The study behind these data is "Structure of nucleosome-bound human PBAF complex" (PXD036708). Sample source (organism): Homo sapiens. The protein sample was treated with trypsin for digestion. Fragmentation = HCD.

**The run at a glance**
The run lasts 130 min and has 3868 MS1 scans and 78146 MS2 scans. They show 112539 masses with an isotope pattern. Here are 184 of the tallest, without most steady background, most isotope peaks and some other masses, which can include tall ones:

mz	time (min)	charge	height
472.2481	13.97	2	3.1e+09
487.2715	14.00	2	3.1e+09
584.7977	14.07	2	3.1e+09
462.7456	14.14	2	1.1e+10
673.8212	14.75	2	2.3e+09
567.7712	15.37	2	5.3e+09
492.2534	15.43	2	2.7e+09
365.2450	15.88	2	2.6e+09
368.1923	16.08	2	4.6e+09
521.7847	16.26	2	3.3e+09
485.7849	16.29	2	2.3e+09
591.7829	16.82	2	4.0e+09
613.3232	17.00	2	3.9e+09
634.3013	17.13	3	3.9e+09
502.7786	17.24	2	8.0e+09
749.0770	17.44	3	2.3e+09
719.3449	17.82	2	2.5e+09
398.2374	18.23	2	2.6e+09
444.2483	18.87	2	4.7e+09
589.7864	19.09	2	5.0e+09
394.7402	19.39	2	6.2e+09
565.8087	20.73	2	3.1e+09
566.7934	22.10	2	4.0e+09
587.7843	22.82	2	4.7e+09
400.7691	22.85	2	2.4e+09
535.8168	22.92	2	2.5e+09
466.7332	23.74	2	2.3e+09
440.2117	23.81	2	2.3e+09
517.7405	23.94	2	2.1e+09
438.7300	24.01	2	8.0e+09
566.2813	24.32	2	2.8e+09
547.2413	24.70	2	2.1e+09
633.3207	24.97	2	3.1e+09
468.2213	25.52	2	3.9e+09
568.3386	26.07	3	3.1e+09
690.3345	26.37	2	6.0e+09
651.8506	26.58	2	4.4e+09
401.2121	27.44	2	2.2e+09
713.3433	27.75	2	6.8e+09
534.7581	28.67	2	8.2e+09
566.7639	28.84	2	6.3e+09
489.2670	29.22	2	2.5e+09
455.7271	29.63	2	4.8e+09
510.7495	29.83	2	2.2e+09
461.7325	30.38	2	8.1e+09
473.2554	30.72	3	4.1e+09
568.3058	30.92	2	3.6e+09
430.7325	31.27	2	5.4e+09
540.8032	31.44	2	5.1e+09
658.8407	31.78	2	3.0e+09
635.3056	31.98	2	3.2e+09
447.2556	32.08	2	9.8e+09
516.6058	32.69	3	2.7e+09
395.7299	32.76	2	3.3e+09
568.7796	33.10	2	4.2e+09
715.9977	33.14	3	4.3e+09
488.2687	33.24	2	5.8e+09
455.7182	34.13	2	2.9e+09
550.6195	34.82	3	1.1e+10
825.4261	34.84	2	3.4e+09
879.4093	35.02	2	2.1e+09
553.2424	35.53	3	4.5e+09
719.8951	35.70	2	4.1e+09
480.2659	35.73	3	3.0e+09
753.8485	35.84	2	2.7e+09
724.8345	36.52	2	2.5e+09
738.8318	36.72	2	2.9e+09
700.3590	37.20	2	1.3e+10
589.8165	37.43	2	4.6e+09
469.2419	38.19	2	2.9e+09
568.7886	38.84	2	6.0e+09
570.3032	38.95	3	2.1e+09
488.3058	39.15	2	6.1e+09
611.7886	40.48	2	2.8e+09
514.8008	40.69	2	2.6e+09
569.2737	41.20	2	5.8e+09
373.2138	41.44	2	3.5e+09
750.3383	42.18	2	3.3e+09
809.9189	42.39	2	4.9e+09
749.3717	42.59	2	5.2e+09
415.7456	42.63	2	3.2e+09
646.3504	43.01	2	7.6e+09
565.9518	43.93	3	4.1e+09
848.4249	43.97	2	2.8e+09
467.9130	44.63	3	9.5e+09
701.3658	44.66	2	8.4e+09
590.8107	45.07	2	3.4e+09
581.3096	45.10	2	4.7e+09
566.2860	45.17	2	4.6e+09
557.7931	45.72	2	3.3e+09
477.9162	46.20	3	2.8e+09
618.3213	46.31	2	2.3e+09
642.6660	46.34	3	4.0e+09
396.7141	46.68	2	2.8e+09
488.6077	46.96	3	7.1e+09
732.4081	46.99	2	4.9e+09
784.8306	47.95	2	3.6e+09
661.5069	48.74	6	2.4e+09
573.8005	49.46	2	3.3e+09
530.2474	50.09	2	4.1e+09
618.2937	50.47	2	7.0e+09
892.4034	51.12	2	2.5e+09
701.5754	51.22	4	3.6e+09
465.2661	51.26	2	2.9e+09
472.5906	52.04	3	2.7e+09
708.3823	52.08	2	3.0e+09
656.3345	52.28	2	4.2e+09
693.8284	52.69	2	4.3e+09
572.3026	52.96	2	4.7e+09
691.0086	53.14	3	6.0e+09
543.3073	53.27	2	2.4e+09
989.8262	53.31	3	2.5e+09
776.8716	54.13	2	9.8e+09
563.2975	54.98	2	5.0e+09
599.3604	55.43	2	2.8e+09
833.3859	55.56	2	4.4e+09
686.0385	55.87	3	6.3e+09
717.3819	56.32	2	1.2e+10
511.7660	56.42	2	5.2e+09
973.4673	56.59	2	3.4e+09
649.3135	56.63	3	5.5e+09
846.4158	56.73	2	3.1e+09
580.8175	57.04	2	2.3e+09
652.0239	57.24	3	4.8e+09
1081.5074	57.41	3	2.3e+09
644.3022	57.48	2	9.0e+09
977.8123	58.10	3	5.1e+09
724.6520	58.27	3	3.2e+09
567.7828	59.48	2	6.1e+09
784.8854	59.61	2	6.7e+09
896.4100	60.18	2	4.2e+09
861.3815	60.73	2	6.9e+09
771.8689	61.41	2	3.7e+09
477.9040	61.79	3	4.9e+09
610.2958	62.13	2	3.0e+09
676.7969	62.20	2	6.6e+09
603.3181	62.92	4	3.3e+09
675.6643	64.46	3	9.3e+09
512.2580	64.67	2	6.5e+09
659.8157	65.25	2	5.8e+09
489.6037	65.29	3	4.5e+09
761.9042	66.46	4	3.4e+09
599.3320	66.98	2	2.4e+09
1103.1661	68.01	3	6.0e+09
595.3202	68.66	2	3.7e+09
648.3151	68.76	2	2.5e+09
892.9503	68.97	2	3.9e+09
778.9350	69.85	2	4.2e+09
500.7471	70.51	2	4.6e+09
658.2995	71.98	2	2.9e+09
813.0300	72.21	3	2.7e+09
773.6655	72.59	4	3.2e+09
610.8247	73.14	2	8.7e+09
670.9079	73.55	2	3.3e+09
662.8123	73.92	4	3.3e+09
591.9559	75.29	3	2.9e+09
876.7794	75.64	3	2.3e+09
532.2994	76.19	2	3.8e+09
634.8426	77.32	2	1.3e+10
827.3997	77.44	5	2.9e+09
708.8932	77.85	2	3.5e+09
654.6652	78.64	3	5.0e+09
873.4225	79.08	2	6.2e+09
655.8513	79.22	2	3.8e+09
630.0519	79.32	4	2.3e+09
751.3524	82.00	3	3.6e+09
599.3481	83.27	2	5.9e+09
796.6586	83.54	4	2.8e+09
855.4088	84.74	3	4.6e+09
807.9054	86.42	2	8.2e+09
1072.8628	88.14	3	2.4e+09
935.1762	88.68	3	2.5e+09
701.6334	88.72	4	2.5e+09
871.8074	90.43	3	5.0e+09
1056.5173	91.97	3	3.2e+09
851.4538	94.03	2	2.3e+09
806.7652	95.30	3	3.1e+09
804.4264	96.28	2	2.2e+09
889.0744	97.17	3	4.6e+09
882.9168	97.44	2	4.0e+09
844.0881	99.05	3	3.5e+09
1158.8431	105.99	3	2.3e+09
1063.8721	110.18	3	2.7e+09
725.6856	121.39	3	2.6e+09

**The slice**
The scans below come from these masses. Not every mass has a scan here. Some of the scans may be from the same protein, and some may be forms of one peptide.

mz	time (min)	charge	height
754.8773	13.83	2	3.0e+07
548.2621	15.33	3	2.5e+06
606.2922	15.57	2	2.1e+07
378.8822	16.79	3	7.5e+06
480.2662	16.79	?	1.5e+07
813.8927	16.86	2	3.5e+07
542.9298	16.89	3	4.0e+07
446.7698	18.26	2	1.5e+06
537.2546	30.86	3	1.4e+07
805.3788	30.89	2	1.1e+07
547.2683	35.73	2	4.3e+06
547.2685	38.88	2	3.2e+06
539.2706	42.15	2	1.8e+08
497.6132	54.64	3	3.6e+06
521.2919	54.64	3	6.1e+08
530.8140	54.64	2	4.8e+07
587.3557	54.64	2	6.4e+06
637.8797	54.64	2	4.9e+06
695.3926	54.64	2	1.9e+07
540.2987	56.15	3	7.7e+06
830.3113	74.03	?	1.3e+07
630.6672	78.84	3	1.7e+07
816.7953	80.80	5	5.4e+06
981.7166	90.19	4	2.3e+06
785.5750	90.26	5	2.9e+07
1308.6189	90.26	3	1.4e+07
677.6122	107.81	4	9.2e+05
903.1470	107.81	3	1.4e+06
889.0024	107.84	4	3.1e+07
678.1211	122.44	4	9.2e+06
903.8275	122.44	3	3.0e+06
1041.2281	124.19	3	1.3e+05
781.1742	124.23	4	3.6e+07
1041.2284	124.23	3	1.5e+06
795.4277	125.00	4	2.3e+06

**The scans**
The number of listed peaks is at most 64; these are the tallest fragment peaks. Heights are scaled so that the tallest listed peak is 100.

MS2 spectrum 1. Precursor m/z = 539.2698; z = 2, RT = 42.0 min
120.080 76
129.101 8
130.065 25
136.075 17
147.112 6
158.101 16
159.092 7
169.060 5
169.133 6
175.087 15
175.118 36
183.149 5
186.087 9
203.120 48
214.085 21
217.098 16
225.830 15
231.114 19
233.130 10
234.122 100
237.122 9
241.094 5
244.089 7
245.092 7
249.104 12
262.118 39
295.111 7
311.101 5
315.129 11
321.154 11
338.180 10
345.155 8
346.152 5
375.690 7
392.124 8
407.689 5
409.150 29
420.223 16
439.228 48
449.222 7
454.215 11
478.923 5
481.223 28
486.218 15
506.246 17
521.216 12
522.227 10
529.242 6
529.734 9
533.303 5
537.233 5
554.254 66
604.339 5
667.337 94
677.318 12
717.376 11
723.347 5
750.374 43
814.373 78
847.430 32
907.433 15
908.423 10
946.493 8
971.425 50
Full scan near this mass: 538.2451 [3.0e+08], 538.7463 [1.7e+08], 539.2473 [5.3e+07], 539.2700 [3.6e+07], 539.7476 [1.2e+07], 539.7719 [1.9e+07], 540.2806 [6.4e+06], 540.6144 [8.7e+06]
Match: MVDQAIWSK (confidence 90%)
Fragment matches: 147.112 y1 | 420.223 y3 | 533.303 y4 | 604.339 y5 | 847.430 y7 | 946.493 y8 | 231.114 b2 | 129.101 y1-H2O | 203.120 a2 | 159.092 W immonium
Likely also present: NFM(ox)IDTYR, charge 2, m/z 538.24; its peaks: 175.118 y1 | 262.118 b2 | 338.180 y2 | 409.150 b3 | 439.228 y3 | 554.254 y4 | 667.337 y5 | 814.373 y6

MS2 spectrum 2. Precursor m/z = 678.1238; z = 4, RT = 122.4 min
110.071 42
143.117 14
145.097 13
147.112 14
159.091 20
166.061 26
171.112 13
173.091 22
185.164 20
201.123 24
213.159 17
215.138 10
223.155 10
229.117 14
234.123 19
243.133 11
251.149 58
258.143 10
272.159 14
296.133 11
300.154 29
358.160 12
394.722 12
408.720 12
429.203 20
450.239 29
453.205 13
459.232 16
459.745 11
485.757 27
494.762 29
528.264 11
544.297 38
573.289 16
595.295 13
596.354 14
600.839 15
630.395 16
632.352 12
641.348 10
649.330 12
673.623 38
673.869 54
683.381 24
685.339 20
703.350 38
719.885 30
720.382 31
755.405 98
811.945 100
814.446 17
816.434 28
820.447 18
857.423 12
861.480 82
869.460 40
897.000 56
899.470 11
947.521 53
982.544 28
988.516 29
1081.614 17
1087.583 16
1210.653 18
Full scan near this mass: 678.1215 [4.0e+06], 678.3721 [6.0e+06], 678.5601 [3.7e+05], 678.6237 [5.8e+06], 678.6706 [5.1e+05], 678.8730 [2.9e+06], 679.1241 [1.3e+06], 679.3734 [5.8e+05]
Match: IHPGPGGSLTAVLADIEVIWSHAIQK (confidence 90%)
Fragment matches: 147.112 y1 | 596.354 y5 | 683.381 y6 | 869.460 y7 | 982.544 y8 | 1081.614 y9 | 1210.653 y10 | 719.885 y12^2 | 755.405 y13^2 | 811.945 y14^2 | 861.480 y15^2 | 897.000 y16^2 | 947.521 y17^2 | 820.447 y24^3 | 251.149 b2 | 703.350 b8 | 816.434 b9 | 408.720 b9^2 | 988.516 b11 | 494.762 b11^2 | 1087.583 b12 | 544.297 b12^2 | 600.839 b13^2 | 258.143 y2-NH3 | 685.339 b8-H2O | 899.470 b10-H2O | 450.239 b10-H2O^2 | 485.757 b11-H2O^2 | 223.155 a2 | 673.623 precursor-H2O^4 | 673.869 precursor-NH3^4 | 143.117 int AV-CO | 145.097 int TA-CO | 171.112 int AV | 173.091 int TA | 185.164 int VL-CO | 201.123 int SL | 213.159 int VL | 215.138 int LT | 229.117 int DI | 243.133 int IE | 272.159 int TAV | 296.133 int SHA | 300.154 int LAD | 358.160 int DIE | 453.205 int PGPGGS | 110.071 H immonium | 159.091 W immonium | 720.382 y12^2 iso1

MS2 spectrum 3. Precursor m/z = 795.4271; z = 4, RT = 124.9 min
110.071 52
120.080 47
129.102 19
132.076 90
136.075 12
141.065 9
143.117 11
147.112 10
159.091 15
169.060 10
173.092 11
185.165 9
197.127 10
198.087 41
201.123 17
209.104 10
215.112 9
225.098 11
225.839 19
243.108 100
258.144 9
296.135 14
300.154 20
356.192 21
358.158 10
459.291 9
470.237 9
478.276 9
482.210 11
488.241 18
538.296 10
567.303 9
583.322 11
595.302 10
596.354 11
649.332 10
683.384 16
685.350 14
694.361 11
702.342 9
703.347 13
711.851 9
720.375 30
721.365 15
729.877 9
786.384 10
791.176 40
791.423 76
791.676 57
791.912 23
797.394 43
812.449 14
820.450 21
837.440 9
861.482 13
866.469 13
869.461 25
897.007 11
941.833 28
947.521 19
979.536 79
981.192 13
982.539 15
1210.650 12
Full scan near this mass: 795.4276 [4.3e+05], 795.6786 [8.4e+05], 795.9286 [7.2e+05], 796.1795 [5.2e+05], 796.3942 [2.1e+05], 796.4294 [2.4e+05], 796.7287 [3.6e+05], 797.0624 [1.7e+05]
Relative to scan 2, the neutral mass is about 469.21 Da heavier. Recurring here: scan 2's y6, y7, y8, y10, y15^2, y16^2, y17^2 and y24^3. Moved by the same mass: that scan's b2 to 720.375 (b6 here).
Match: (cam)-GQLNIHPGPGGSLTAVLADIEVIWSHAIQK (confidence 70%); alternatively anything else (confidence 30%)
Fragment matches: 147.112 y1 | 459.291 y4 | 596.354 y5 | 683.384 y6 | 869.461 y7 | 982.539 y8 | 1210.650 y10 | 861.482 y15^2 | 897.007 y16^2 | 947.521 y17^2 | 820.450 y24^3 | 941.833 y27^3 | 979.536 y28^3 | 243.108 b2 | 356.192 b3 | 470.237 b4 | 583.322 b5 | 720.375 b6 | 129.102 y1-H2O | 258.144 y2-NH3 | 225.098 b2-H2O | 703.347 b6-NH3 | 685.350 b14-NH3^2 | 215.112 a2 | 791.176 precursor-NH3^4 | 173.092 int TA | 201.123 int SL | 209.104 int HA | 296.135 int SHA | 300.154 int LAD | 358.158 int DIE | 478.276 int LNIH | 482.210 int WSHA | 110.071 H immonium | 159.091 W immonium | 791.423 precursor-NH3^4 iso1 | 791.676 precursor-NH3^4 iso2

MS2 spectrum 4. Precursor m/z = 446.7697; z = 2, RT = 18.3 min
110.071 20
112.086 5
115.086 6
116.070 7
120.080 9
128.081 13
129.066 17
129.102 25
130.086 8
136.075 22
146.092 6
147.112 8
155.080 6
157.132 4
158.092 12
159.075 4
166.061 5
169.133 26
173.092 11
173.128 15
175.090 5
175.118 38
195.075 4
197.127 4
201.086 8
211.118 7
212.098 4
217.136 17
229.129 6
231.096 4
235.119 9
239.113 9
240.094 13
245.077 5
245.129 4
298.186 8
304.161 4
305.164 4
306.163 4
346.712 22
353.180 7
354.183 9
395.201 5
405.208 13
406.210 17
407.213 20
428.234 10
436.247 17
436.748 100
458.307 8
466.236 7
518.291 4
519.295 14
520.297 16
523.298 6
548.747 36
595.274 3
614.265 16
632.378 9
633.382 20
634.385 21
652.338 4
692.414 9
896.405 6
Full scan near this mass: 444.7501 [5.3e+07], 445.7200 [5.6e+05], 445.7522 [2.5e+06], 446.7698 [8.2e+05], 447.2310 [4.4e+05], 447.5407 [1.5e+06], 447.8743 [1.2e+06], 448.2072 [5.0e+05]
Match: SIPHVIAR (confidence 95%)
Fragment matches: 175.118 y1 | 458.307 y4 | 298.186 y5^2 | 692.414 y6 | 346.712 y6^2 | 158.092 y1-NH3 | 229.129 y2-NH3 | 173.128 a2 | 110.071 H immonium | 112.086 R-NH3 immonium

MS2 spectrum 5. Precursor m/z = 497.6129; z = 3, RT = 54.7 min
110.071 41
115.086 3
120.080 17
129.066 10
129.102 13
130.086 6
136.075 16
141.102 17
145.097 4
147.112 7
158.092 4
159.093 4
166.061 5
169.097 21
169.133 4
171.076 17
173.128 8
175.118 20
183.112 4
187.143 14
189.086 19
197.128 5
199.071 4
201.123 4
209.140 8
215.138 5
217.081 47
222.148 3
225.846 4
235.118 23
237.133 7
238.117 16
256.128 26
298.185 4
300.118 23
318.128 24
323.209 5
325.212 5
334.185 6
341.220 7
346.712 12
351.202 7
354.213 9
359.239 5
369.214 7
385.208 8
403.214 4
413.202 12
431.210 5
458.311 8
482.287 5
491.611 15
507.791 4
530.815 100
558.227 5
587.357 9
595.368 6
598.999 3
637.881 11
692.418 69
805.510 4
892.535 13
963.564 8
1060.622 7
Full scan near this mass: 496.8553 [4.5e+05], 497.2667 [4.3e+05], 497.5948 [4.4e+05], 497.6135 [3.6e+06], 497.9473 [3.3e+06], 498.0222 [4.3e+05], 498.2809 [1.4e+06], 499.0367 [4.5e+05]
Against scan 4, the neutral mass is about 598.29 Da heavier. Shared peaks include scan 4's y1, y4, y5^2, y6 and y6^2.
Match: TDTLPASIPHVIAR (confidence 99%)
Fragment matches: 175.118 y1 | 359.239 y3 | 458.311 y4 | 595.368 y5 | 298.185 y5^2 | 692.418 y6 | 346.712 y6^2 | 892.535 y8 | 963.564 y9 | 482.287 y9^2 | 1060.622 y10 | 530.815 y10^2 | 587.357 y11^2 | 637.881 y12^2 | 217.081 b2 | 318.128 b3 | 431.210 b4 | 158.092 y1-NH3 | 199.071 b2-H2O | 300.118 b3-H2O | 413.202 b4-H2O | 189.086 a2 | 403.214 a4 | 491.611 precursor-H2O^3 | 141.102 int PA-CO | 169.097 int PA | 173.128 int SI-CO | 183.112 int SI-H2O | 187.143 int TL-CO | 197.128 int TL-H2O | 201.123 int SI | 209.140 int HV-CO | 215.138 int TL | 235.118 int PH | 237.133 int HV | 238.117 int PAS-H2O | 256.128 int PAS | 334.185 int PHV | 369.214 int LPAS | 110.071 H immonium

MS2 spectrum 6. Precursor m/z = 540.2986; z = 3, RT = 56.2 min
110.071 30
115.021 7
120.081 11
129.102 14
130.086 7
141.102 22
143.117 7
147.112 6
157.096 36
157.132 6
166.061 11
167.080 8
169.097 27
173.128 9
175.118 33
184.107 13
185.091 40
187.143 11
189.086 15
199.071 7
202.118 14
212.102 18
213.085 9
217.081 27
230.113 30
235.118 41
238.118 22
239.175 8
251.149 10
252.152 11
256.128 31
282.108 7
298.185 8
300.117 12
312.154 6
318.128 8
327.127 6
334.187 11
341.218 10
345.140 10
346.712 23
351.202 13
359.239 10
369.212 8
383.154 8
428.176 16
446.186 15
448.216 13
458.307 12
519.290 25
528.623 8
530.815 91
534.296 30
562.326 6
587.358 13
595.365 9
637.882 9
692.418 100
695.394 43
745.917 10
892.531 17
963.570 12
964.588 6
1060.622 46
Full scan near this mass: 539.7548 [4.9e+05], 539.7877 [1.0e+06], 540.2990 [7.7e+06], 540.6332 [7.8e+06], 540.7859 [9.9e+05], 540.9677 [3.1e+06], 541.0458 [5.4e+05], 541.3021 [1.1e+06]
Compared with scan 5, the neutral mass is about 128.06 Da heavier. Recurring here: that scan's y6, y6^2, y8, y9, y10, y10^2, y11^2 and y12^2. Shifted by that mass: that scan's b2 to 345.140 (b3 here), b3 to 446.186 (b4 here).
Match: (cam)-ATDTLPASIPHVIAR (confidence 80%); alternatively anything else (confidence 20%)
Fragment matches: 175.118 y1 | 359.239 y3 | 458.307 y4 | 595.365 y5 | 298.185 y5^2 | 692.418 y6 | 346.712 y6^2 | 892.531 y8 | 963.570 y9 | 1060.622 y10 | 530.815 y10^2 | 587.358 y11^2 | 637.882 y12^2 | 695.394 y13^2 | 745.917 y14^2 | 230.113 b2 | 345.140 b3 | 446.186 b4 | 212.102 b2-H2O | 327.127 b3-H2O | 428.176 b4-H2O | 202.118 a2 | 534.296 precursor-H2O^3 | 141.102 int PA-CO | 169.097 int PA | 189.086 int TD-CO | 199.071 int TD-H2O | 217.081 int TD | 235.118 int PH | 238.118 int PAS-H2O | 256.128 int PAS | 300.117 int TDT-H2O | 318.128 int TDT | 334.187 int PHV | 369.212 int LPAS | 110.071 H immonium

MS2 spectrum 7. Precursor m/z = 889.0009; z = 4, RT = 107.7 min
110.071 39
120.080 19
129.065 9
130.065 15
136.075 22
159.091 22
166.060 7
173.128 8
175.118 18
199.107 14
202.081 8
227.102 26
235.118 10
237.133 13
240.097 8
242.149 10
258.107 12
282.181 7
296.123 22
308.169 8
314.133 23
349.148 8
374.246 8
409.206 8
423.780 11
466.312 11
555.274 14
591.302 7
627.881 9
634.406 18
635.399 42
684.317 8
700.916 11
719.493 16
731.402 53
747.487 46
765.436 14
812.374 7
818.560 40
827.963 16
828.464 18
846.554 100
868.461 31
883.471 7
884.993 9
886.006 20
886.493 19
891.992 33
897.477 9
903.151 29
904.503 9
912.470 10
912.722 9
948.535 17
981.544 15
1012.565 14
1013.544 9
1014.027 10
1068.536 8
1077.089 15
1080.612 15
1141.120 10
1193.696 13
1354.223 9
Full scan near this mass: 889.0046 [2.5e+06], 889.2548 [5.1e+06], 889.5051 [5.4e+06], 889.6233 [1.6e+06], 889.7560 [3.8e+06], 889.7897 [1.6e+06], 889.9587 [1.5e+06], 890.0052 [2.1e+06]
Match: RPIVPALVPESLQEQIQSNFIIVIHPGSTTLR (confidence 99%)
Fragment matches: 175.118 y1 | 731.402 y7 | 868.461 y8 | 981.544 y9 | 1080.612 y10 | 1193.696 y11 | 827.963 y15^2 | 891.992 y16^2 | 948.535 y17^2 | 1012.565 y18^2 | 1077.089 y19^2 | 1141.120 y20^2 | 1354.223 y24^2 | 903.151 y24^3 | 466.312 b4 | 634.406 b6 | 747.487 b7 | 374.246 b7^2 | 846.554 b8 | 423.780 b8^2 | 700.916 b13^2 | 765.436 b14^2 | 886.006 b16^2 | 237.133 b2-NH3 | 627.881 b12-H2O^2 | 719.493 a7 | 818.560 a8 | 199.107 int PE-CO | 202.081 int SN | 227.102 int PE | 235.118 int HP | 240.097 int QE-H2O | 242.149 int LQ | 258.107 int QE | 282.181 int PAL | 296.123 int PES-H2O | 314.133 int PES | 349.148 int SNF | 555.274 int PESLQ | 684.317 int PESLQE | 110.071 H immonium | 120.080 F immonium | 828.464 y15^2 iso1

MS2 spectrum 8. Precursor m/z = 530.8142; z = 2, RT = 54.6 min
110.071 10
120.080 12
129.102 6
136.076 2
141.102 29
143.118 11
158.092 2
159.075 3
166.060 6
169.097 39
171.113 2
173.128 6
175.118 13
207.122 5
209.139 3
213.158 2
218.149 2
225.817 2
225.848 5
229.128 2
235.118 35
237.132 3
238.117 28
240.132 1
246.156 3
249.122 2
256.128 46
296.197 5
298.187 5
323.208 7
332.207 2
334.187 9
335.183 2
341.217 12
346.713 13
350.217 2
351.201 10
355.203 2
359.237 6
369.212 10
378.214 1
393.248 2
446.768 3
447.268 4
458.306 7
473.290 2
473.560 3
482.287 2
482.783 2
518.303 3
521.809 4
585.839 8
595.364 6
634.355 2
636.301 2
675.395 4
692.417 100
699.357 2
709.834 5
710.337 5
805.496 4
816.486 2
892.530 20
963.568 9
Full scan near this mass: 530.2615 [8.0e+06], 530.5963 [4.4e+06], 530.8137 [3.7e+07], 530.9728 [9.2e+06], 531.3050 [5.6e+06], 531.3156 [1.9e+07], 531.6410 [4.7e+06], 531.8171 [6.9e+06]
Compared with scan 4, this peptide measures about 168.09 Da heavier. Recurring here: that scan's y1, y4, y5^2, y6 and y6^2.
Match: PASIPHVIAR (confidence 99%)
Fragment matches: 175.118 y1 | 246.156 y2 | 359.237 y3 | 458.306 y4 | 595.364 y5 | 298.187 y5^2 | 692.417 y6 | 346.713 y6^2 | 805.496 y7 | 892.530 y8 | 446.768 y8^2 | 963.568 y9 | 482.287 y9^2 | 169.097 b2 | 256.128 b3 | 369.212 b4 | 158.092 y1-NH3 | 229.128 y2-NH3 | 675.395 y6-NH3 | 238.117 b3-H2O | 351.201 b4-H2O | 141.102 a2 | 341.217 a4 | 521.809 precursor-H2O^2 | 159.075 int AS | 207.122 int PH-CO | 209.139 int HV-CO | 213.158 int VI | 235.118 int PH | 237.132 int HV | 334.187 int PHV | 350.217 int HVI | 447.268 int IPHV | 518.303 int PHVIA | 110.071 H immonium

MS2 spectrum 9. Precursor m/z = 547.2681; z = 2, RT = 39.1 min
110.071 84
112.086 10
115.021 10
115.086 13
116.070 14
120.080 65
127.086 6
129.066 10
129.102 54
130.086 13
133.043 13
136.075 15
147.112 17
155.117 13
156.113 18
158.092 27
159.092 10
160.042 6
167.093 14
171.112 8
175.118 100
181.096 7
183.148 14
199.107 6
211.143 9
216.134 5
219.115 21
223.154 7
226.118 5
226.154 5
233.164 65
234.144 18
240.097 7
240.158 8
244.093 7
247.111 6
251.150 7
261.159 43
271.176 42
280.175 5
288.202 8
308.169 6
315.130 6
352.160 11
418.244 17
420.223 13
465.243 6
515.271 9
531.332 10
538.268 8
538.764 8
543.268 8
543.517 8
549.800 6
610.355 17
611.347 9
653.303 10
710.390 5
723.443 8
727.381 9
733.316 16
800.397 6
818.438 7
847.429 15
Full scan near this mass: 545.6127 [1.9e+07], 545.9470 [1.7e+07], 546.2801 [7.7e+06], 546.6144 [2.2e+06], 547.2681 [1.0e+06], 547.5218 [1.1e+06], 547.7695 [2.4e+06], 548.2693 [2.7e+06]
Against scan 1, this peptide measures about 16.00 Da heavier. The peaks in common include that scan's y1, y3 and y7. Shifted by that mass: scan 1's b2 to 247.111.
Match: M(ox)VDQAIWSK (confidence 90%)
Fragment matches: 147.112 y1 | 234.144 y2 | 420.223 y3 | 847.429 y7 | 247.111 b2 | 129.102 y1-H2O | 130.086 y1-NH3 | 216.134 y2-H2O | 465.243 y8-NH3^2 | 219.115 a2 | 515.271 precursor-CH4SO^2 | 538.268 precursor-H2O^2 | 159.092 W immonium

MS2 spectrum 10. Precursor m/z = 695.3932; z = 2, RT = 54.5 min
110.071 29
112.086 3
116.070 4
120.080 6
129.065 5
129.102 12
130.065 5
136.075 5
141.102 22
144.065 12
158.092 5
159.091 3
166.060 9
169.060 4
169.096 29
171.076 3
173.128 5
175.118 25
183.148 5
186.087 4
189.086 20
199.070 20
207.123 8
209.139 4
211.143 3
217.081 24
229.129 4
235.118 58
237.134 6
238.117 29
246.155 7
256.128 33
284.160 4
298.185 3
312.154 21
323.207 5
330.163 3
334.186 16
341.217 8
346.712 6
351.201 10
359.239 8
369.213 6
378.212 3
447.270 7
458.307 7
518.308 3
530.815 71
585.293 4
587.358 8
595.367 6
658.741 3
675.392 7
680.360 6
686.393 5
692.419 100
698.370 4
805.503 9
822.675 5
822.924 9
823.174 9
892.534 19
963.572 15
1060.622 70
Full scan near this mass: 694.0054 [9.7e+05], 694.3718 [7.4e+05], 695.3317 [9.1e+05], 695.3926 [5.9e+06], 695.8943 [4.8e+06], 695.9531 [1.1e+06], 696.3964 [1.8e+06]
Against scan 5, the neutral mass is about 101.05 Da lighter. The two peak together, so the shorter may have broken off the longer in the ion source. The peaks in common include that scan's y5, y6, y6^2, y8, y9, y10, y10^2 and y11^2. Shifted by that mass: scan 5's b3 to 217.081 (b2 here), b4 to 330.163 (b3 here).
Match: DTLPASIPHVIAR (confidence 99%)
Fragment matches: 175.118 y1 | 246.155 y2 | 359.239 y3 | 458.307 y4 | 595.367 y5 | 692.419 y6 | 346.712 y6^2 | 805.503 y7 | 892.534 y8 | 963.572 y9 | 1060.622 y10 | 530.815 y10^2 | 587.358 y11^2 | 217.081 b2 | 330.163 b3 | 698.370 b7 | 158.092 y1-NH3 | 229.129 y2-NH3 | 675.392 y6-NH3 | 199.070 b2-H2O | 312.154 b3-H2O | 680.360 b7-H2O | 189.086 a2 | 686.393 precursor-H2O^2 | 141.102 int PA-CO | 169.096 int PA | 183.148 int LP-CO | 207.123 int PH-CO | 209.139 int HV-CO | 211.143 int LP | 235.118 int PH | 237.134 int HV | 238.117 int PAS-H2O | 256.128 int PAS | 334.186 int PHV | 369.213 int LPAS | 447.270 int IPHV | 518.308 int PHVIA | 110.071 H immonium | 112.086 R-NH3 immonium

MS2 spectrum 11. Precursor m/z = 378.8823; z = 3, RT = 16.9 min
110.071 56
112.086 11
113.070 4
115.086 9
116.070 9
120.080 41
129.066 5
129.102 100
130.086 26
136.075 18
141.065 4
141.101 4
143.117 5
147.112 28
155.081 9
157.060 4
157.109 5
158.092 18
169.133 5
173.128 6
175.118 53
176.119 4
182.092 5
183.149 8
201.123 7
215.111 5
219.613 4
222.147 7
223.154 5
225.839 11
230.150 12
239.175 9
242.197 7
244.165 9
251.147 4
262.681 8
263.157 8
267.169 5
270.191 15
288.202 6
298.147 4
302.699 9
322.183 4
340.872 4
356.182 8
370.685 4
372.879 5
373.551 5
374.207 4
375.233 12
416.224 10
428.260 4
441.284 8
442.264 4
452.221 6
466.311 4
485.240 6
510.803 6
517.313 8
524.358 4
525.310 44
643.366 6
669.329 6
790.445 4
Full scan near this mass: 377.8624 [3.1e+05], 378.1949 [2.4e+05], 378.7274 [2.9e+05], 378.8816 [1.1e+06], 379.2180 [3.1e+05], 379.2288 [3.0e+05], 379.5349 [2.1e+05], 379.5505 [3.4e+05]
Match: RIPVS(-h2o)PEQAR (confidence 70%); alternatively RIPVSPE(-h2o)QAR (confidence 20%)
Fragment matches, assuming the first: 175.118 y1 | 669.329 y6 | 270.191 b2 | 466.311 b4 | 157.109 y1-H2O | 158.092 y1-NH3 | 485.240 y4-H2O | 242.197 a2 | 372.879 precursor-H2O^3 | 112.086 R-NH3 immonium

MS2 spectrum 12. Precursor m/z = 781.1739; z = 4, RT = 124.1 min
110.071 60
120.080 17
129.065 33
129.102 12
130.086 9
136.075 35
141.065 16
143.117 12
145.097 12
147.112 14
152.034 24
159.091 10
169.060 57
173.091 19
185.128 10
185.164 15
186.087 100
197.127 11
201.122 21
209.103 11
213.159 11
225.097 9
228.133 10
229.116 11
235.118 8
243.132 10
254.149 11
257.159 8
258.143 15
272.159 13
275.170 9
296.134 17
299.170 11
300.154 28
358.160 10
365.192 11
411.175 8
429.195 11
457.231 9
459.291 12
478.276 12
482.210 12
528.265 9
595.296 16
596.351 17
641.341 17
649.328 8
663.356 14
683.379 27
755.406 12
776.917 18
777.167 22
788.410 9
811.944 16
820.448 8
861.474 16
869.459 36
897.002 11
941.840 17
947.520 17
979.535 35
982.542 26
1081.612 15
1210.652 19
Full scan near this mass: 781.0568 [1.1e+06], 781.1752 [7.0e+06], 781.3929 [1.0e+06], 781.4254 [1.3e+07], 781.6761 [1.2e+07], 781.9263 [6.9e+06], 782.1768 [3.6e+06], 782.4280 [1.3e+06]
Relative to scan 2, this peptide measures about 412.20 Da heavier. Recurring here: that scan's y9, y10, y13^2, y14^2, y15^2, y16^2, y17^2 and y24^3. Moved by the same mass: that scan's b2 to 663.356 (b6 here).
Match: GQLNIHPGPGGSLTAVLADIEVIWSHAIQK (confidence 99%)
Fragment matches: 147.112 y1 | 275.170 y2 | 459.291 y4 | 596.351 y5 | 683.379 y6 | 869.459 y7 | 982.542 y8 | 1081.612 y9 | 1210.652 y10 | 755.406 y13^2 | 811.944 y14^2 | 861.474 y15^2 | 897.002 y16^2 | 947.520 y17^2 | 820.448 y24^3 | 941.840 y27^3 | 979.535 y28^3 | 186.087 b2 | 299.170 b3 | 663.356 b6 | 129.102 y1-H2O | 130.086 y1-NH3 | 257.159 y2-H2O | 258.143 y2-NH3 | 169.060 b2-NH3 | 776.917 precursor-NH3^4 | 145.097 int TA-CO | 173.091 int TA | 185.128 int LA | 185.164 int VL-CO | 201.122 int SL | 209.103 int HA | 213.159 int VL | 225.097 int SH | 228.133 int LN | 229.116 int DI | 235.118 int HP | 243.132 int IE | 254.149 int TAV-H2O | 272.159 int TAV | 296.134 int SHA | 300.154 int LAD | 358.160 int DIE | 411.175 int WSH | 429.195 int ADIE | 457.231 int DIEV | 482.210 int WSHA | 110.071 H immonium | 159.091 W immonium | 777.167 precursor-NH3^4 iso1
Likely also present: HNILYFLTYADEYAIGYFK, charge 3, m/z 781.05; its peaks: 365.192 b3 | 478.276 b4 | 641.341 b5 | 788.410 b6

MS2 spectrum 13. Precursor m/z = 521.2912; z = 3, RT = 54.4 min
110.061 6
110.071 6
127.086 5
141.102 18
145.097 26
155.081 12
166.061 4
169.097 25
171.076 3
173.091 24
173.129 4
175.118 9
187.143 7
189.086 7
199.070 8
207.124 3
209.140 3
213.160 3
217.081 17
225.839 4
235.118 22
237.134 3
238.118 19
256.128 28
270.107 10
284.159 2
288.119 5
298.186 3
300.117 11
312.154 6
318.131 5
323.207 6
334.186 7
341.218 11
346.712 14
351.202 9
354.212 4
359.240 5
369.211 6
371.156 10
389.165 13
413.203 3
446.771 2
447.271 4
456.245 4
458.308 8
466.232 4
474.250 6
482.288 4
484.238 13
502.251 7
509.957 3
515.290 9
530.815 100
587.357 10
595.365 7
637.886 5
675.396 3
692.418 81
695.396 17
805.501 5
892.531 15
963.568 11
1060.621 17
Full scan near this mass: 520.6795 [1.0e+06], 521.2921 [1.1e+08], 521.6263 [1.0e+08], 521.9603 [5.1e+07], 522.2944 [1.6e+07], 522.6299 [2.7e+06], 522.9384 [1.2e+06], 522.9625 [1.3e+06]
Compared with scan 5, this peptide measures about 71.03 Da heavier. The two peak together, so the shorter may have broken off the longer in the ion source. Shared peaks include that scan's y6^2, y8, y9, y9^2, y10, y10^2, y11^2 and y12^2. Moved by the same mass: that scan's b2 to 288.119 (b3 here), b3 to 389.165 (b4 here), b4 to 502.251 (b5 here).
Match: ATDTLPASIPHVIAR (confidence 99%)
Fragment matches: 175.118 y1 | 359.240 y3 | 458.308 y4 | 595.365 y5 | 298.186 y5^2 | 692.418 y6 | 346.712 y6^2 | 805.501 y7 | 892.531 y8 | 446.771 y8^2 | 963.568 y9 | 482.288 y9^2 | 1060.621 y10 | 530.815 y10^2 | 587.357 y11^2 | 637.886 y12^2 | 695.396 y13^2 | 173.091 b2 | 288.119 b3 | 389.165 b4 | 502.251 b5 | 675.396 y6-NH3 | 155.081 b2-H2O | 270.107 b3-H2O | 371.156 b4-H2O | 484.238 b5-H2O | 145.097 a2 | 515.290 precursor-H2O^3 | 141.102 int PA-CO | 169.097 int PA | 189.086 int TD-CO | 199.070 int TD-H2O | 207.124 int PH-CO | 209.140 int HV-CO | 213.160 int VI | 217.081 int TD | 235.118 int PH | 237.134 int HV | 238.118 int PAS-H2O | 256.128 int PAS | 300.117 int TDT-H2O | 318.131 int TDT | 334.186 int PHV | 369.211 int LPAS | 447.271 int IPHV | 110.071 H immonium

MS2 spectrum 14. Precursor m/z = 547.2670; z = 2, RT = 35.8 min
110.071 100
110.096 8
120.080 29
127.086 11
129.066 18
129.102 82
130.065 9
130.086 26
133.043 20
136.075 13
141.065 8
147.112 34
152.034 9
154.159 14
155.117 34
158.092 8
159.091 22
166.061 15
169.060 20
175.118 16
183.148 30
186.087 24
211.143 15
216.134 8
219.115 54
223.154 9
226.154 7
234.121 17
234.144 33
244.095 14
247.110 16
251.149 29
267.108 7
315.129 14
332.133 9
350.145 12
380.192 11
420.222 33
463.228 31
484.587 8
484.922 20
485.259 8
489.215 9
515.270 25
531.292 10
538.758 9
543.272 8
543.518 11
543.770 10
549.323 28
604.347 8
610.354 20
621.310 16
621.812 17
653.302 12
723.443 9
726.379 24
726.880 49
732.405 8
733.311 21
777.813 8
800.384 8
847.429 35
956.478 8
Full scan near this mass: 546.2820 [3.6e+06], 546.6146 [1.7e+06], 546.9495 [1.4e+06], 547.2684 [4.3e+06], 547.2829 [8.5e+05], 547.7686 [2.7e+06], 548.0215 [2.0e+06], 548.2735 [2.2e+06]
Same precursor as scan 9, but 3 min earlier. Shared peaks include that scan's b2, y1, y2, y3 and y7.
Match: M(ox)VDQAIWSK (confidence 99%)
Fragment matches: 147.112 y1 | 234.144 y2 | 420.222 y3 | 604.347 y5 | 732.405 y6 | 847.429 y7 | 247.110 b2 | 129.102 y1-H2O | 130.086 y1-NH3 | 216.134 y2-H2O | 219.115 a2 | 515.270 precursor-CH4SO^2 | 538.758 precursor-NH3^2 | 315.129 int DQA | 159.091 W immonium

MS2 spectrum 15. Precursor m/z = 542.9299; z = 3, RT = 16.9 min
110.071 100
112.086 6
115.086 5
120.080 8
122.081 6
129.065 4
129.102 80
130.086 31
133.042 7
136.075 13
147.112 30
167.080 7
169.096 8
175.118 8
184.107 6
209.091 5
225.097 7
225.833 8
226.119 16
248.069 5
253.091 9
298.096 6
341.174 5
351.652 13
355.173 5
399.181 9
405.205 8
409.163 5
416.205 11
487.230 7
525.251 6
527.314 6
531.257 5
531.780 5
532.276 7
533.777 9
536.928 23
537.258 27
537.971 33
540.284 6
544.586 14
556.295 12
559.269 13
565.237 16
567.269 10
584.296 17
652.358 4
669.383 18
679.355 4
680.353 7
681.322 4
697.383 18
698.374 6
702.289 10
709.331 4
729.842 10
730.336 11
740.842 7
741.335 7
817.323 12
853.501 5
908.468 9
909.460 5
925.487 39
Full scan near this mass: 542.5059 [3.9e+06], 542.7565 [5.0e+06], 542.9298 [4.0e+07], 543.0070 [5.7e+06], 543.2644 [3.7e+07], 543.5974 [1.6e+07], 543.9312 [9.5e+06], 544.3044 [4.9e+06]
Match: QMRPAILDHC(cam)SGNK (confidence 99%)
Fragment matches: 147.112 y1 | 405.205 y4 | 565.237 y5 | 702.289 y6 | 351.652 y6^2 | 817.323 y7 | 409.163 y7^2 | 416.205 b3 | 584.296 b5 | 697.383 b6 | 925.487 b8 | 531.780 b9^2 | 740.842 b13^2 | 129.102 y1-H2O | 130.086 y1-NH3 | 399.181 b3-NH3 | 567.269 b5-NH3 | 680.353 b6-NH3 | 908.468 b8-NH3 | 669.383 a6 | 536.928 precursor-H2O^3 | 537.258 precursor-NH3^3 | 169.096 int PA | 225.097 int DH-CO | 248.069 int C(cam)S | 253.091 int DH | 298.096 int HC(cam) | 110.071 H immonium | 112.086 R-NH3 immonium | 133.042 C(cam) immonium

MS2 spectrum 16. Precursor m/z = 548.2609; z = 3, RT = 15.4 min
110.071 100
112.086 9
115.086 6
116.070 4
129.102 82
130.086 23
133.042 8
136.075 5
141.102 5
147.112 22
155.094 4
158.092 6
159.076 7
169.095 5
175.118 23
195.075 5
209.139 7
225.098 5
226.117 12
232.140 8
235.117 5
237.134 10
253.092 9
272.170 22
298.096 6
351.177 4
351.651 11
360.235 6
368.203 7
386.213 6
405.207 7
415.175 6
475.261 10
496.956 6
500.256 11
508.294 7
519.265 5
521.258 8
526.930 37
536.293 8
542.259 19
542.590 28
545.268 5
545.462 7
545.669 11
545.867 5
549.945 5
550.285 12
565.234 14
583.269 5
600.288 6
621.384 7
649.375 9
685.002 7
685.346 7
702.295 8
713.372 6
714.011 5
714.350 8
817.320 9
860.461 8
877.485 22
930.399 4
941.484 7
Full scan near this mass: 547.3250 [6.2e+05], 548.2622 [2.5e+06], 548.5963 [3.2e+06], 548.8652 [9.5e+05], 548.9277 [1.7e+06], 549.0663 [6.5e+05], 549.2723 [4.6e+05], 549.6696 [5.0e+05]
Against scan 15, the neutral mass is about 15.99 Da heavier. The peaks in common include scan 15's y1, y4, y5, y6, y6^2 and y7. Moved by the same mass: scan 15's b5 to 600.288, b6 to 713.372, b8 to 941.484.
Match: QM(ox)RPAILDHC(cam)SGNK (confidence 99%)
Fragment matches: 147.112 y1 | 405.207 y4 | 565.234 y5 | 702.295 y6 | 351.651 y6^2 | 817.320 y7 | 930.399 y8 | 600.288 b5 | 713.372 b6 | 941.484 b8 | 129.102 y1-H2O | 130.086 y1-NH3 | 368.203 b3-CH4SO | 415.175 b3-NH3 | 536.293 b5-CH4SO | 649.375 b6-CH4SO | 877.485 b8-CH4SO | 526.930 precursor-CH4SO^3 | 542.259 precursor-H2O^3 | 542.590 precursor-NH3^3 | 110.071 H immonium | 112.086 R-NH3 immonium | 133.042 C(cam) immonium

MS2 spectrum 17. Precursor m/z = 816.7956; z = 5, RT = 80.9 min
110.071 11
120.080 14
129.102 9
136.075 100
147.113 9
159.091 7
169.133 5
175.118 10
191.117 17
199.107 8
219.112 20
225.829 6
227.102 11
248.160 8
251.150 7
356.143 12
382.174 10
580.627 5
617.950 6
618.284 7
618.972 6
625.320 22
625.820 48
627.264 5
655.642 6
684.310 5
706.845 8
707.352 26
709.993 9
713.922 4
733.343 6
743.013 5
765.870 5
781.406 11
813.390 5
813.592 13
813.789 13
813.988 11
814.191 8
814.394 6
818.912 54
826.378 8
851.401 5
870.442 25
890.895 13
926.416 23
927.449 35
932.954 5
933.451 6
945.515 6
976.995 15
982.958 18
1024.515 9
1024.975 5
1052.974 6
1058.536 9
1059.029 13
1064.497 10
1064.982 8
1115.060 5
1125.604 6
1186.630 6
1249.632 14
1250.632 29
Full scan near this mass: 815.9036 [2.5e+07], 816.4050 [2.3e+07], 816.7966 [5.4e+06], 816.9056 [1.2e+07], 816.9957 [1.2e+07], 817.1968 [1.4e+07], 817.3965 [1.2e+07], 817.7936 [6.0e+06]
Match: WTNTSHHPEYLVGEEALYVNPLDC(cam)YNIHWPIRR (confidence 90%)
Fragment matches: 175.118 y1 | 870.442 y13^2 | 580.627 y13^3 | 927.449 y14^2 | 976.995 y15^2 | 1058.536 y16^2 | 1115.060 y17^2 | 627.264 b10^2 | 733.343 b12^2 | 826.378 b14^2 | 890.895 b15^2 | 926.416 b16^2 | 617.950 b16^3 | 982.958 b17^2 | 655.642 b17^3 | 1064.497 b18^2 | 709.993 b18^3 | 743.013 b19^3 | 813.390 b21^3 | 199.107 int PE-CO | 227.102 int PE | 251.150 int IH | 110.071 H immonium | 136.075 Y immonium | 159.091 W immonium | 618.284 b16^3 iso1 | 1059.029 y16^2 iso1

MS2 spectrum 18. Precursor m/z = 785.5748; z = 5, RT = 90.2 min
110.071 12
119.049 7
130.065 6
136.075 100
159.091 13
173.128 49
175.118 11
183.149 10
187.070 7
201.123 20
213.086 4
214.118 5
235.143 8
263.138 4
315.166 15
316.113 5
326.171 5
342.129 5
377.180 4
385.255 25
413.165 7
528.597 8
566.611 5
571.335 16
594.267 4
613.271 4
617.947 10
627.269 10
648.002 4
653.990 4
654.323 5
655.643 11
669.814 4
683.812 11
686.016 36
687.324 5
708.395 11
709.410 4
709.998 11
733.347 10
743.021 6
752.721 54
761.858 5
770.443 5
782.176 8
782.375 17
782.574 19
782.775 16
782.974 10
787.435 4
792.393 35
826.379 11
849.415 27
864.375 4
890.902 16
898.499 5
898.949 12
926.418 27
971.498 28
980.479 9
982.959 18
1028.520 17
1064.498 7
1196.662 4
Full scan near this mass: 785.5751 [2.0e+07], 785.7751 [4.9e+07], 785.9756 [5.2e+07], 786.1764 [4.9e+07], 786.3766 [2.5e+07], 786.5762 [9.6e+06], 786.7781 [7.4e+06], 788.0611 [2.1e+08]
Against scan 17, this peptide measures about 156.10 Da lighter. Recurring here: that scan's b16^2, b16^3, b17^2, b17^3, b18^2, b18^3, b19^3 and y1. Moved by the same mass, divided by the ion's charge: that scan's y13^2 to 792.393 (y12^2 here), y13^3 to 528.597 (y12^3 here), y14^2 to 849.415 (y13^2 here), y15^2 to 898.949 (y14^2 here), y16^2 to 980.479 (y15^2 here).
Match: WTNTSHHPEYLVGEEALYVNPLDC(cam)YNIHWPIR (confidence 99%)
Fragment matches: 175.118 y1 | 385.255 y3 | 571.335 y4 | 708.395 y5 | 687.324 y10^2 | 792.393 y12^2 | 528.597 y12^3 | 849.415 y13^2 | 566.611 y13^3 | 898.949 y14^2 | 980.479 y15^2 | 653.990 y15^3 | 864.375 b7 | 627.269 b10^2 | 683.812 b11^2 | 733.347 b12^2 | 761.858 b13^2 | 826.379 b14^2 | 890.902 b15^2 | 594.267 b15^3 | 926.418 b16^2 | 617.947 b16^3 | 982.959 b17^2 | 655.643 b17^3 | 1064.498 b18^2 | 709.998 b18^3 | 743.021 b19^3 | 782.176 precursor-NH3^5 | 187.070 int GE | 214.118 int VN | 235.143 int YV-CO | 263.138 int YV | 316.113 int GEE | 326.171 int PLD | 377.180 int YVN | 110.071 H immonium | 136.075 Y immonium | 159.091 W immonium | 654.323 y15^3 iso1 | 782.375 precursor-NH3^5 iso1 | 782.574 precursor-NH3^5 iso2 | 782.775 precursor-NH3^5 iso3

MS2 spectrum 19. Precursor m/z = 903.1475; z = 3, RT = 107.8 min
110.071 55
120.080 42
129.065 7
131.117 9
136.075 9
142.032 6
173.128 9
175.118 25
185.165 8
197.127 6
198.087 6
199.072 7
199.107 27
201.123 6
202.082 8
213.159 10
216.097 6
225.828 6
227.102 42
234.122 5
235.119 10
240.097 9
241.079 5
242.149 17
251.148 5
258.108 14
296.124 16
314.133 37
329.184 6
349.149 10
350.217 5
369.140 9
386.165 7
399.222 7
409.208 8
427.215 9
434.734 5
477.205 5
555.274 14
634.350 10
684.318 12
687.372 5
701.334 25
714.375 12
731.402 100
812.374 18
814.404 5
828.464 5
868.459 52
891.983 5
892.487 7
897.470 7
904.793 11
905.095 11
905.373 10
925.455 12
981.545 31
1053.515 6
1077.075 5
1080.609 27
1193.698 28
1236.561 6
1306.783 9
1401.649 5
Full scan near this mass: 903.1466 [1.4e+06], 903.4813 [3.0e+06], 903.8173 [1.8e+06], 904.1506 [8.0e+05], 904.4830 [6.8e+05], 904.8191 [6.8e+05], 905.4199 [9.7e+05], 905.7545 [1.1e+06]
Compared with scan 7, the neutral mass is about 845.55 Da lighter. Shared peaks include scan 7's y1, y7, y8, y9, y10, y11, y16^2 and y19^2.
Match: PESLQEQIQSNFIIVIHPGSTTLR (confidence 99%)
Fragment matches: 175.118 y1 | 634.350 y6 | 731.402 y7 | 868.459 y8 | 434.734 y8^2 | 981.545 y9 | 1080.609 y10 | 1193.698 y11 | 1306.783 y12 | 891.983 y16^2 | 1077.075 y19^2 | 227.102 b2 | 314.133 b3 | 427.215 b4 | 555.274 b5 | 684.318 b6 | 812.374 b7 | 925.455 b8 | 1053.515 b9 | 1401.649 b12 | 714.375 y7-NH3 | 296.124 b3-H2O | 409.208 b4-H2O | 199.107 a2 | 399.222 a4 | 897.470 precursor-NH3^3 | 173.128 int SL-CO | 185.165 int IV-CO | 198.087 int QS-H2O | 201.123 int SL | 202.082 int SN | 213.159 int IV | 216.097 int QS | 235.119 int HP | 240.097 int QE-H2O | 242.149 int LQ | 251.148 int IH | 258.108 int QE | 349.149 int SNF | 350.217 int VIH | 386.165 int QEQ | 477.205 int QSNF | 110.071 H immonium | 120.080 F immonium | 892.487 y16^2 iso1

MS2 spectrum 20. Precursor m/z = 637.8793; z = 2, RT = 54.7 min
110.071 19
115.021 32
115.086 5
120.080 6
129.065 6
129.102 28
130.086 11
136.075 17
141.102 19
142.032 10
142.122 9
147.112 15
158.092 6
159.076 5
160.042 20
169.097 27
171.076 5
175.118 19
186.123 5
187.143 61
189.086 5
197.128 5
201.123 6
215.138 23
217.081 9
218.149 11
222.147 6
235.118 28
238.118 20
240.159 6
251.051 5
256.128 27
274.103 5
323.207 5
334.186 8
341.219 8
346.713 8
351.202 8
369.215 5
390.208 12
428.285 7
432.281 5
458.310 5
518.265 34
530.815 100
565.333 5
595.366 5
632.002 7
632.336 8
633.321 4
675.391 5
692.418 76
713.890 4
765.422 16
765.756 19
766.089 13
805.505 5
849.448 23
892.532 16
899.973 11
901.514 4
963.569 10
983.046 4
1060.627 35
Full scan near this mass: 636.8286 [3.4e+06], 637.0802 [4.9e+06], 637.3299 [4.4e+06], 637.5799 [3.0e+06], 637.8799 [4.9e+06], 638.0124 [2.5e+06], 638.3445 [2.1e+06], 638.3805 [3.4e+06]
Against scan 10, this peptide measures about 115.03 Da lighter. The two peak together, so the shorter may have broken off the longer in the ion source. Recurring here: scan 10's y5, y6, y6^2, y7, y8, y9, y10 and y10^2. Moved by the same mass: that scan's b3 to 215.138 (b2 here).
Match: TLPASIPHVIAR (confidence 99%)
Fragment matches: 175.118 y1 | 458.310 y4 | 595.366 y5 | 692.418 y6 | 346.713 y6^2 | 805.505 y7 | 892.532 y8 | 963.569 y9 | 1060.627 y10 | 530.815 y10^2 | 215.138 b2 | 158.092 y1-NH3 | 675.391 y6-NH3 | 197.128 b2-H2O | 565.333 b6-H2O | 187.143 a2 | 141.102 int PA-CO | 159.076 int AS | 169.097 int PA | 201.123 int SI | 235.118 int PH | 238.118 int PAS-H2O | 256.128 int PAS | 334.186 int PHV | 110.071 H immonium

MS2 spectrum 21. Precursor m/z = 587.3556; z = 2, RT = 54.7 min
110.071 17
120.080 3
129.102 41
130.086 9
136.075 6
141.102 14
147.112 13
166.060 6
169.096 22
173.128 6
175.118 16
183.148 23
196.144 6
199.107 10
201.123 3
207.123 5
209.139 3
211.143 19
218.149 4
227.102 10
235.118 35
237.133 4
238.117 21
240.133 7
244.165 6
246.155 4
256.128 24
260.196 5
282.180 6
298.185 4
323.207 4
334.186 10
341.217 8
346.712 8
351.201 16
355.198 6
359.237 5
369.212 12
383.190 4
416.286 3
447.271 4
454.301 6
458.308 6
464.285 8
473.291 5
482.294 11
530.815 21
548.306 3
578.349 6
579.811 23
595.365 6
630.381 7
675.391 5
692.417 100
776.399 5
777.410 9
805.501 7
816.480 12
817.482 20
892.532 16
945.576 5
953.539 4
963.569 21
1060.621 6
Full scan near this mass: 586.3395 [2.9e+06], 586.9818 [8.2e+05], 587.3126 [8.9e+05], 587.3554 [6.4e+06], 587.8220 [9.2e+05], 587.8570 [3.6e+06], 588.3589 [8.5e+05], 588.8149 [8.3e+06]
Compared with scan 20, the neutral mass is about 101.05 Da lighter. The two peak together, so the shorter may have broken off the longer in the ion source. The peaks in common include that scan's y5, y6, y6^2, y7, y8, y9, y10 and y10^2.
Match: LPASIPHVIAR (confidence 99%)
Fragment matches: 175.118 y1 | 246.155 y2 | 359.237 y3 | 458.308 y4 | 595.365 y5 | 298.185 y5^2 | 692.417 y6 | 346.712 y6^2 | 805.501 y7 | 892.532 y8 | 963.569 y9 | 1060.621 y10 | 530.815 y10^2 | 211.143 b2 | 282.180 b3 | 369.212 b4 | 482.294 b5 | 675.391 y6-NH3 | 351.201 b4-H2O | 464.285 b5-H2O | 183.148 a2 | 341.217 a4 | 454.301 a5 | 578.349 precursor-H2O^2 | 141.102 int PA-CO | 169.096 int PA | 173.128 int SI-CO | 201.123 int SI | 207.123 int PH-CO | 209.139 int HV-CO | 235.118 int PH | 237.133 int HV | 238.117 int PAS-H2O | 256.128 int PAS | 334.186 int PHV | 447.271 int IPHV | 110.071 H immonium

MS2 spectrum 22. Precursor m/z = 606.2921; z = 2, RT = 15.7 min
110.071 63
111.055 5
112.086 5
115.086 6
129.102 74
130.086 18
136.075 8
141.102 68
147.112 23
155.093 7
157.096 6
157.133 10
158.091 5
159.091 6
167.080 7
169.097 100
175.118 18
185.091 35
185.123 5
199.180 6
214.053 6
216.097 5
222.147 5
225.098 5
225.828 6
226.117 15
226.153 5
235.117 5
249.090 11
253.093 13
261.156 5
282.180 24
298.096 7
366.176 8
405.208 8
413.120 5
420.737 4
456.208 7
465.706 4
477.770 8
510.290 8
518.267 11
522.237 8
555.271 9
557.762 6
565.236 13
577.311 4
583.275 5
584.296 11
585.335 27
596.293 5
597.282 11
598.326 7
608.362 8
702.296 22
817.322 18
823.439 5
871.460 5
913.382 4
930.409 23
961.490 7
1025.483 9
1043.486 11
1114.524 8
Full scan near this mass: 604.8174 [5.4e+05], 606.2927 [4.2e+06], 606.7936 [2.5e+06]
Against scan 15, the neutral mass is about 415.20 Da lighter. The peaks in common include scan 15's y1, y4, y5, y6 and y7. Shifted by that mass: scan 15's b5 to 169.097 (b2 here), b6 to 282.180 (b3 here), b8 to 510.290 (b5 here).
Match: PAILDHC(cam)SGNK (confidence 99%)
Fragment matches: 147.112 y1 | 261.156 y2 | 405.208 y4 | 565.236 y5 | 702.296 y6 | 817.322 y7 | 930.409 y8 | 465.706 y8^2 | 1043.486 y9 | 1114.524 y10 | 557.762 y10^2 | 169.097 b2 | 282.180 b3 | 510.290 b5 | 129.102 y1-H2O | 130.086 y1-NH3 | 913.382 y8-NH3 | 1025.483 y9-H2O | 141.102 a2 | 597.282 precursor-H2O^2 | 225.098 int DH-CO | 253.093 int DH | 298.096 int HC(cam) | 366.176 int LDH | 413.120 int DHC(cam) | 110.071 H immonium

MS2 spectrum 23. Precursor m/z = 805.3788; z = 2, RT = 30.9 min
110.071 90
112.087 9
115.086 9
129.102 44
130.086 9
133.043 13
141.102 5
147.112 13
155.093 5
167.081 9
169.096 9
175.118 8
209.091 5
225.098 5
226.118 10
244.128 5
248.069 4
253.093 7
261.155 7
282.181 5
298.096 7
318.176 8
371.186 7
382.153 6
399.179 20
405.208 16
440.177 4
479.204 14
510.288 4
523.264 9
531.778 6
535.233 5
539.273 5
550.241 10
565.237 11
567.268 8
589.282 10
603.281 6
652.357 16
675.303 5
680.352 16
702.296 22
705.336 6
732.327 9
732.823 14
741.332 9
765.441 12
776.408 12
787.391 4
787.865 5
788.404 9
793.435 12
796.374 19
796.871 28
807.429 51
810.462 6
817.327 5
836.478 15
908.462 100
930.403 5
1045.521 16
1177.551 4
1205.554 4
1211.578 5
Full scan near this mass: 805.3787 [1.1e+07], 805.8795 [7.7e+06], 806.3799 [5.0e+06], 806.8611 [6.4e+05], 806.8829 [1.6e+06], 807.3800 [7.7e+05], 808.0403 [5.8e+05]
Relative to scan 15, this peptide measures about 17.02 Da lighter. Shared peaks include scan 15's y1, y4, y5, y6 and y7. Moved by the same mass, divided by the ion's charge: scan 15's b3 to 399.179, b5 to 567.268, b6 to 680.352, b8 to 908.462, b9^2 to 523.264.
Match: (pyro)-QMRPAILDHC(cam)SGNK (confidence 99%)
Fragment matches: 147.112 y1 | 261.155 y2 | 318.176 y3 | 405.208 y4 | 565.237 y5 | 702.296 y6 | 817.327 y7 | 930.403 y8 | 1211.578 y11 | 399.179 b3 | 567.268 b5 | 680.352 b6 | 793.435 b7 | 908.462 b8 | 1045.521 b9 | 523.264 b9^2 | 1205.554 b10 | 603.281 b10^2 | 675.303 b12^2 | 732.327 b13^2 | 129.102 y1-H2O | 130.086 y1-NH3 | 244.128 y2-NH3 | 382.153 b3-NH3 | 479.204 b4-NH3 | 550.241 b5-NH3 | 776.408 b7-NH3 | 371.186 a3 | 539.273 a5 | 652.357 a6 | 765.441 a7 | 1177.551 a10 | 796.374 precursor-H2O^2 | 796.871 precursor-NH3^2 | 141.102 int PA-CO | 169.096 int PA | 225.098 int DH-CO | 248.069 int C(cam)S | 253.093 int DH | 282.181 int PAI | 298.096 int HC(cam) | 510.288 int PAILD | 110.071 H immonium | 112.087 R-NH3 immonium | 133.043 C(cam) immonium | 732.823 b13^2 iso1

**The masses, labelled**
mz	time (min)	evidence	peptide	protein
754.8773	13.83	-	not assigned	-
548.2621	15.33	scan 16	QM(ox)RPAILDHC(cam)SGNK	ACTR8
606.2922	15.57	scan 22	PAILDHC(cam)SGNK	ACTR8
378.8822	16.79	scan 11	RIPVS(-h2o)PEQAR (site uncertain)	ACTR8
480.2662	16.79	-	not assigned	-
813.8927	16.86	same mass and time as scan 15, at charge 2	QMRPAILDHC(cam)SGNK	ACTR8
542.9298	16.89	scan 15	QMRPAILDHC(cam)SGNK	ACTR8
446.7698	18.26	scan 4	SIPHVIAR	ACTR8
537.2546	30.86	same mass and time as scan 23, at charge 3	(pyro)-QMRPAILDHC(cam)SGNK	ACTR8
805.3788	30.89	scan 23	(pyro)-QMRPAILDHC(cam)SGNK	ACTR8
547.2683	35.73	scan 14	M(ox)VDQAIWSK	ACTR8
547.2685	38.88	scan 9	M(ox)VDQAIWSK	ACTR8
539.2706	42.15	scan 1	MVDQAIWSK	ACTR8
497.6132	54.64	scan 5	TDTLPASIPHVIAR	ACTR8
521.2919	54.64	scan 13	ATDTLPASIPHVIAR	ACTR8
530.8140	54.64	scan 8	PASIPHVIAR	ACTR8
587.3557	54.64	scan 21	LPASIPHVIAR	ACTR8
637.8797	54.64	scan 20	TLPASIPHVIAR	ACTR8
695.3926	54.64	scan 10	DTLPASIPHVIAR	ACTR8
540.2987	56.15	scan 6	(cam)-ATDTLPASIPHVIAR (uncertain)	ACTR8, if the peptide is right
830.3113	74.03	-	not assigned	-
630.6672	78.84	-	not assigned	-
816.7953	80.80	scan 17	WTNTSHHPEYLVGEEALYVNPLDC(cam)YNIHWPIRR	ACTR8
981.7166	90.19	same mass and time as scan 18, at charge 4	WTNTSHHPEYLVGEEALYVNPLDC(cam)YNIHWPIR	ACTR8
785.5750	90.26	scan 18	WTNTSHHPEYLVGEEALYVNPLDC(cam)YNIHWPIR	ACTR8
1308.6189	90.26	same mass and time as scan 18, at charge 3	WTNTSHHPEYLVGEEALYVNPLDC(cam)YNIHWPIR	ACTR8
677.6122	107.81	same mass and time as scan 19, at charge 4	PESLQEQIQSNFIIVIHPGSTTLR	ACTR8
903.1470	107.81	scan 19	PESLQEQIQSNFIIVIHPGSTTLR	ACTR8
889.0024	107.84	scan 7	RPIVPALVPESLQEQIQSNFIIVIHPGSTTLR	ACTR8
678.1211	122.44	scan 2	IHPGPGGSLTAVLADIEVIWSHAIQK	ACTR8
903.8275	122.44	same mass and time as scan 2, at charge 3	IHPGPGGSLTAVLADIEVIWSHAIQK	ACTR8
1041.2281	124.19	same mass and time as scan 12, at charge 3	GQLNIHPGPGGSLTAVLADIEVIWSHAIQK	ACTR8
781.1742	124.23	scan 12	GQLNIHPGPGGSLTAVLADIEVIWSHAIQK	ACTR8
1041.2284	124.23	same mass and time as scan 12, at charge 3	GQLNIHPGPGGSLTAVLADIEVIWSHAIQK	ACTR8
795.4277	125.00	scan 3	(cam)-GQLNIHPGPGGSLTAVLADIEVIWSHAIQK (uncertain)	ACTR8, if the peptide is right

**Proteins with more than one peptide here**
- Scans 1, 2, 4, 5, 7, 8, 9, 10, 11, 12, 13, 14, 15, 16, 17, 18, 19, 20, 21, 22 and 23: 17 peptides of Actin-related protein 8 (ACTR8, Q9H981). These scans cover residues 28-59, 63-77, 112-120, 128-137 and 142-218 of its 624 residues. Scans 3 and 6 may belong here too.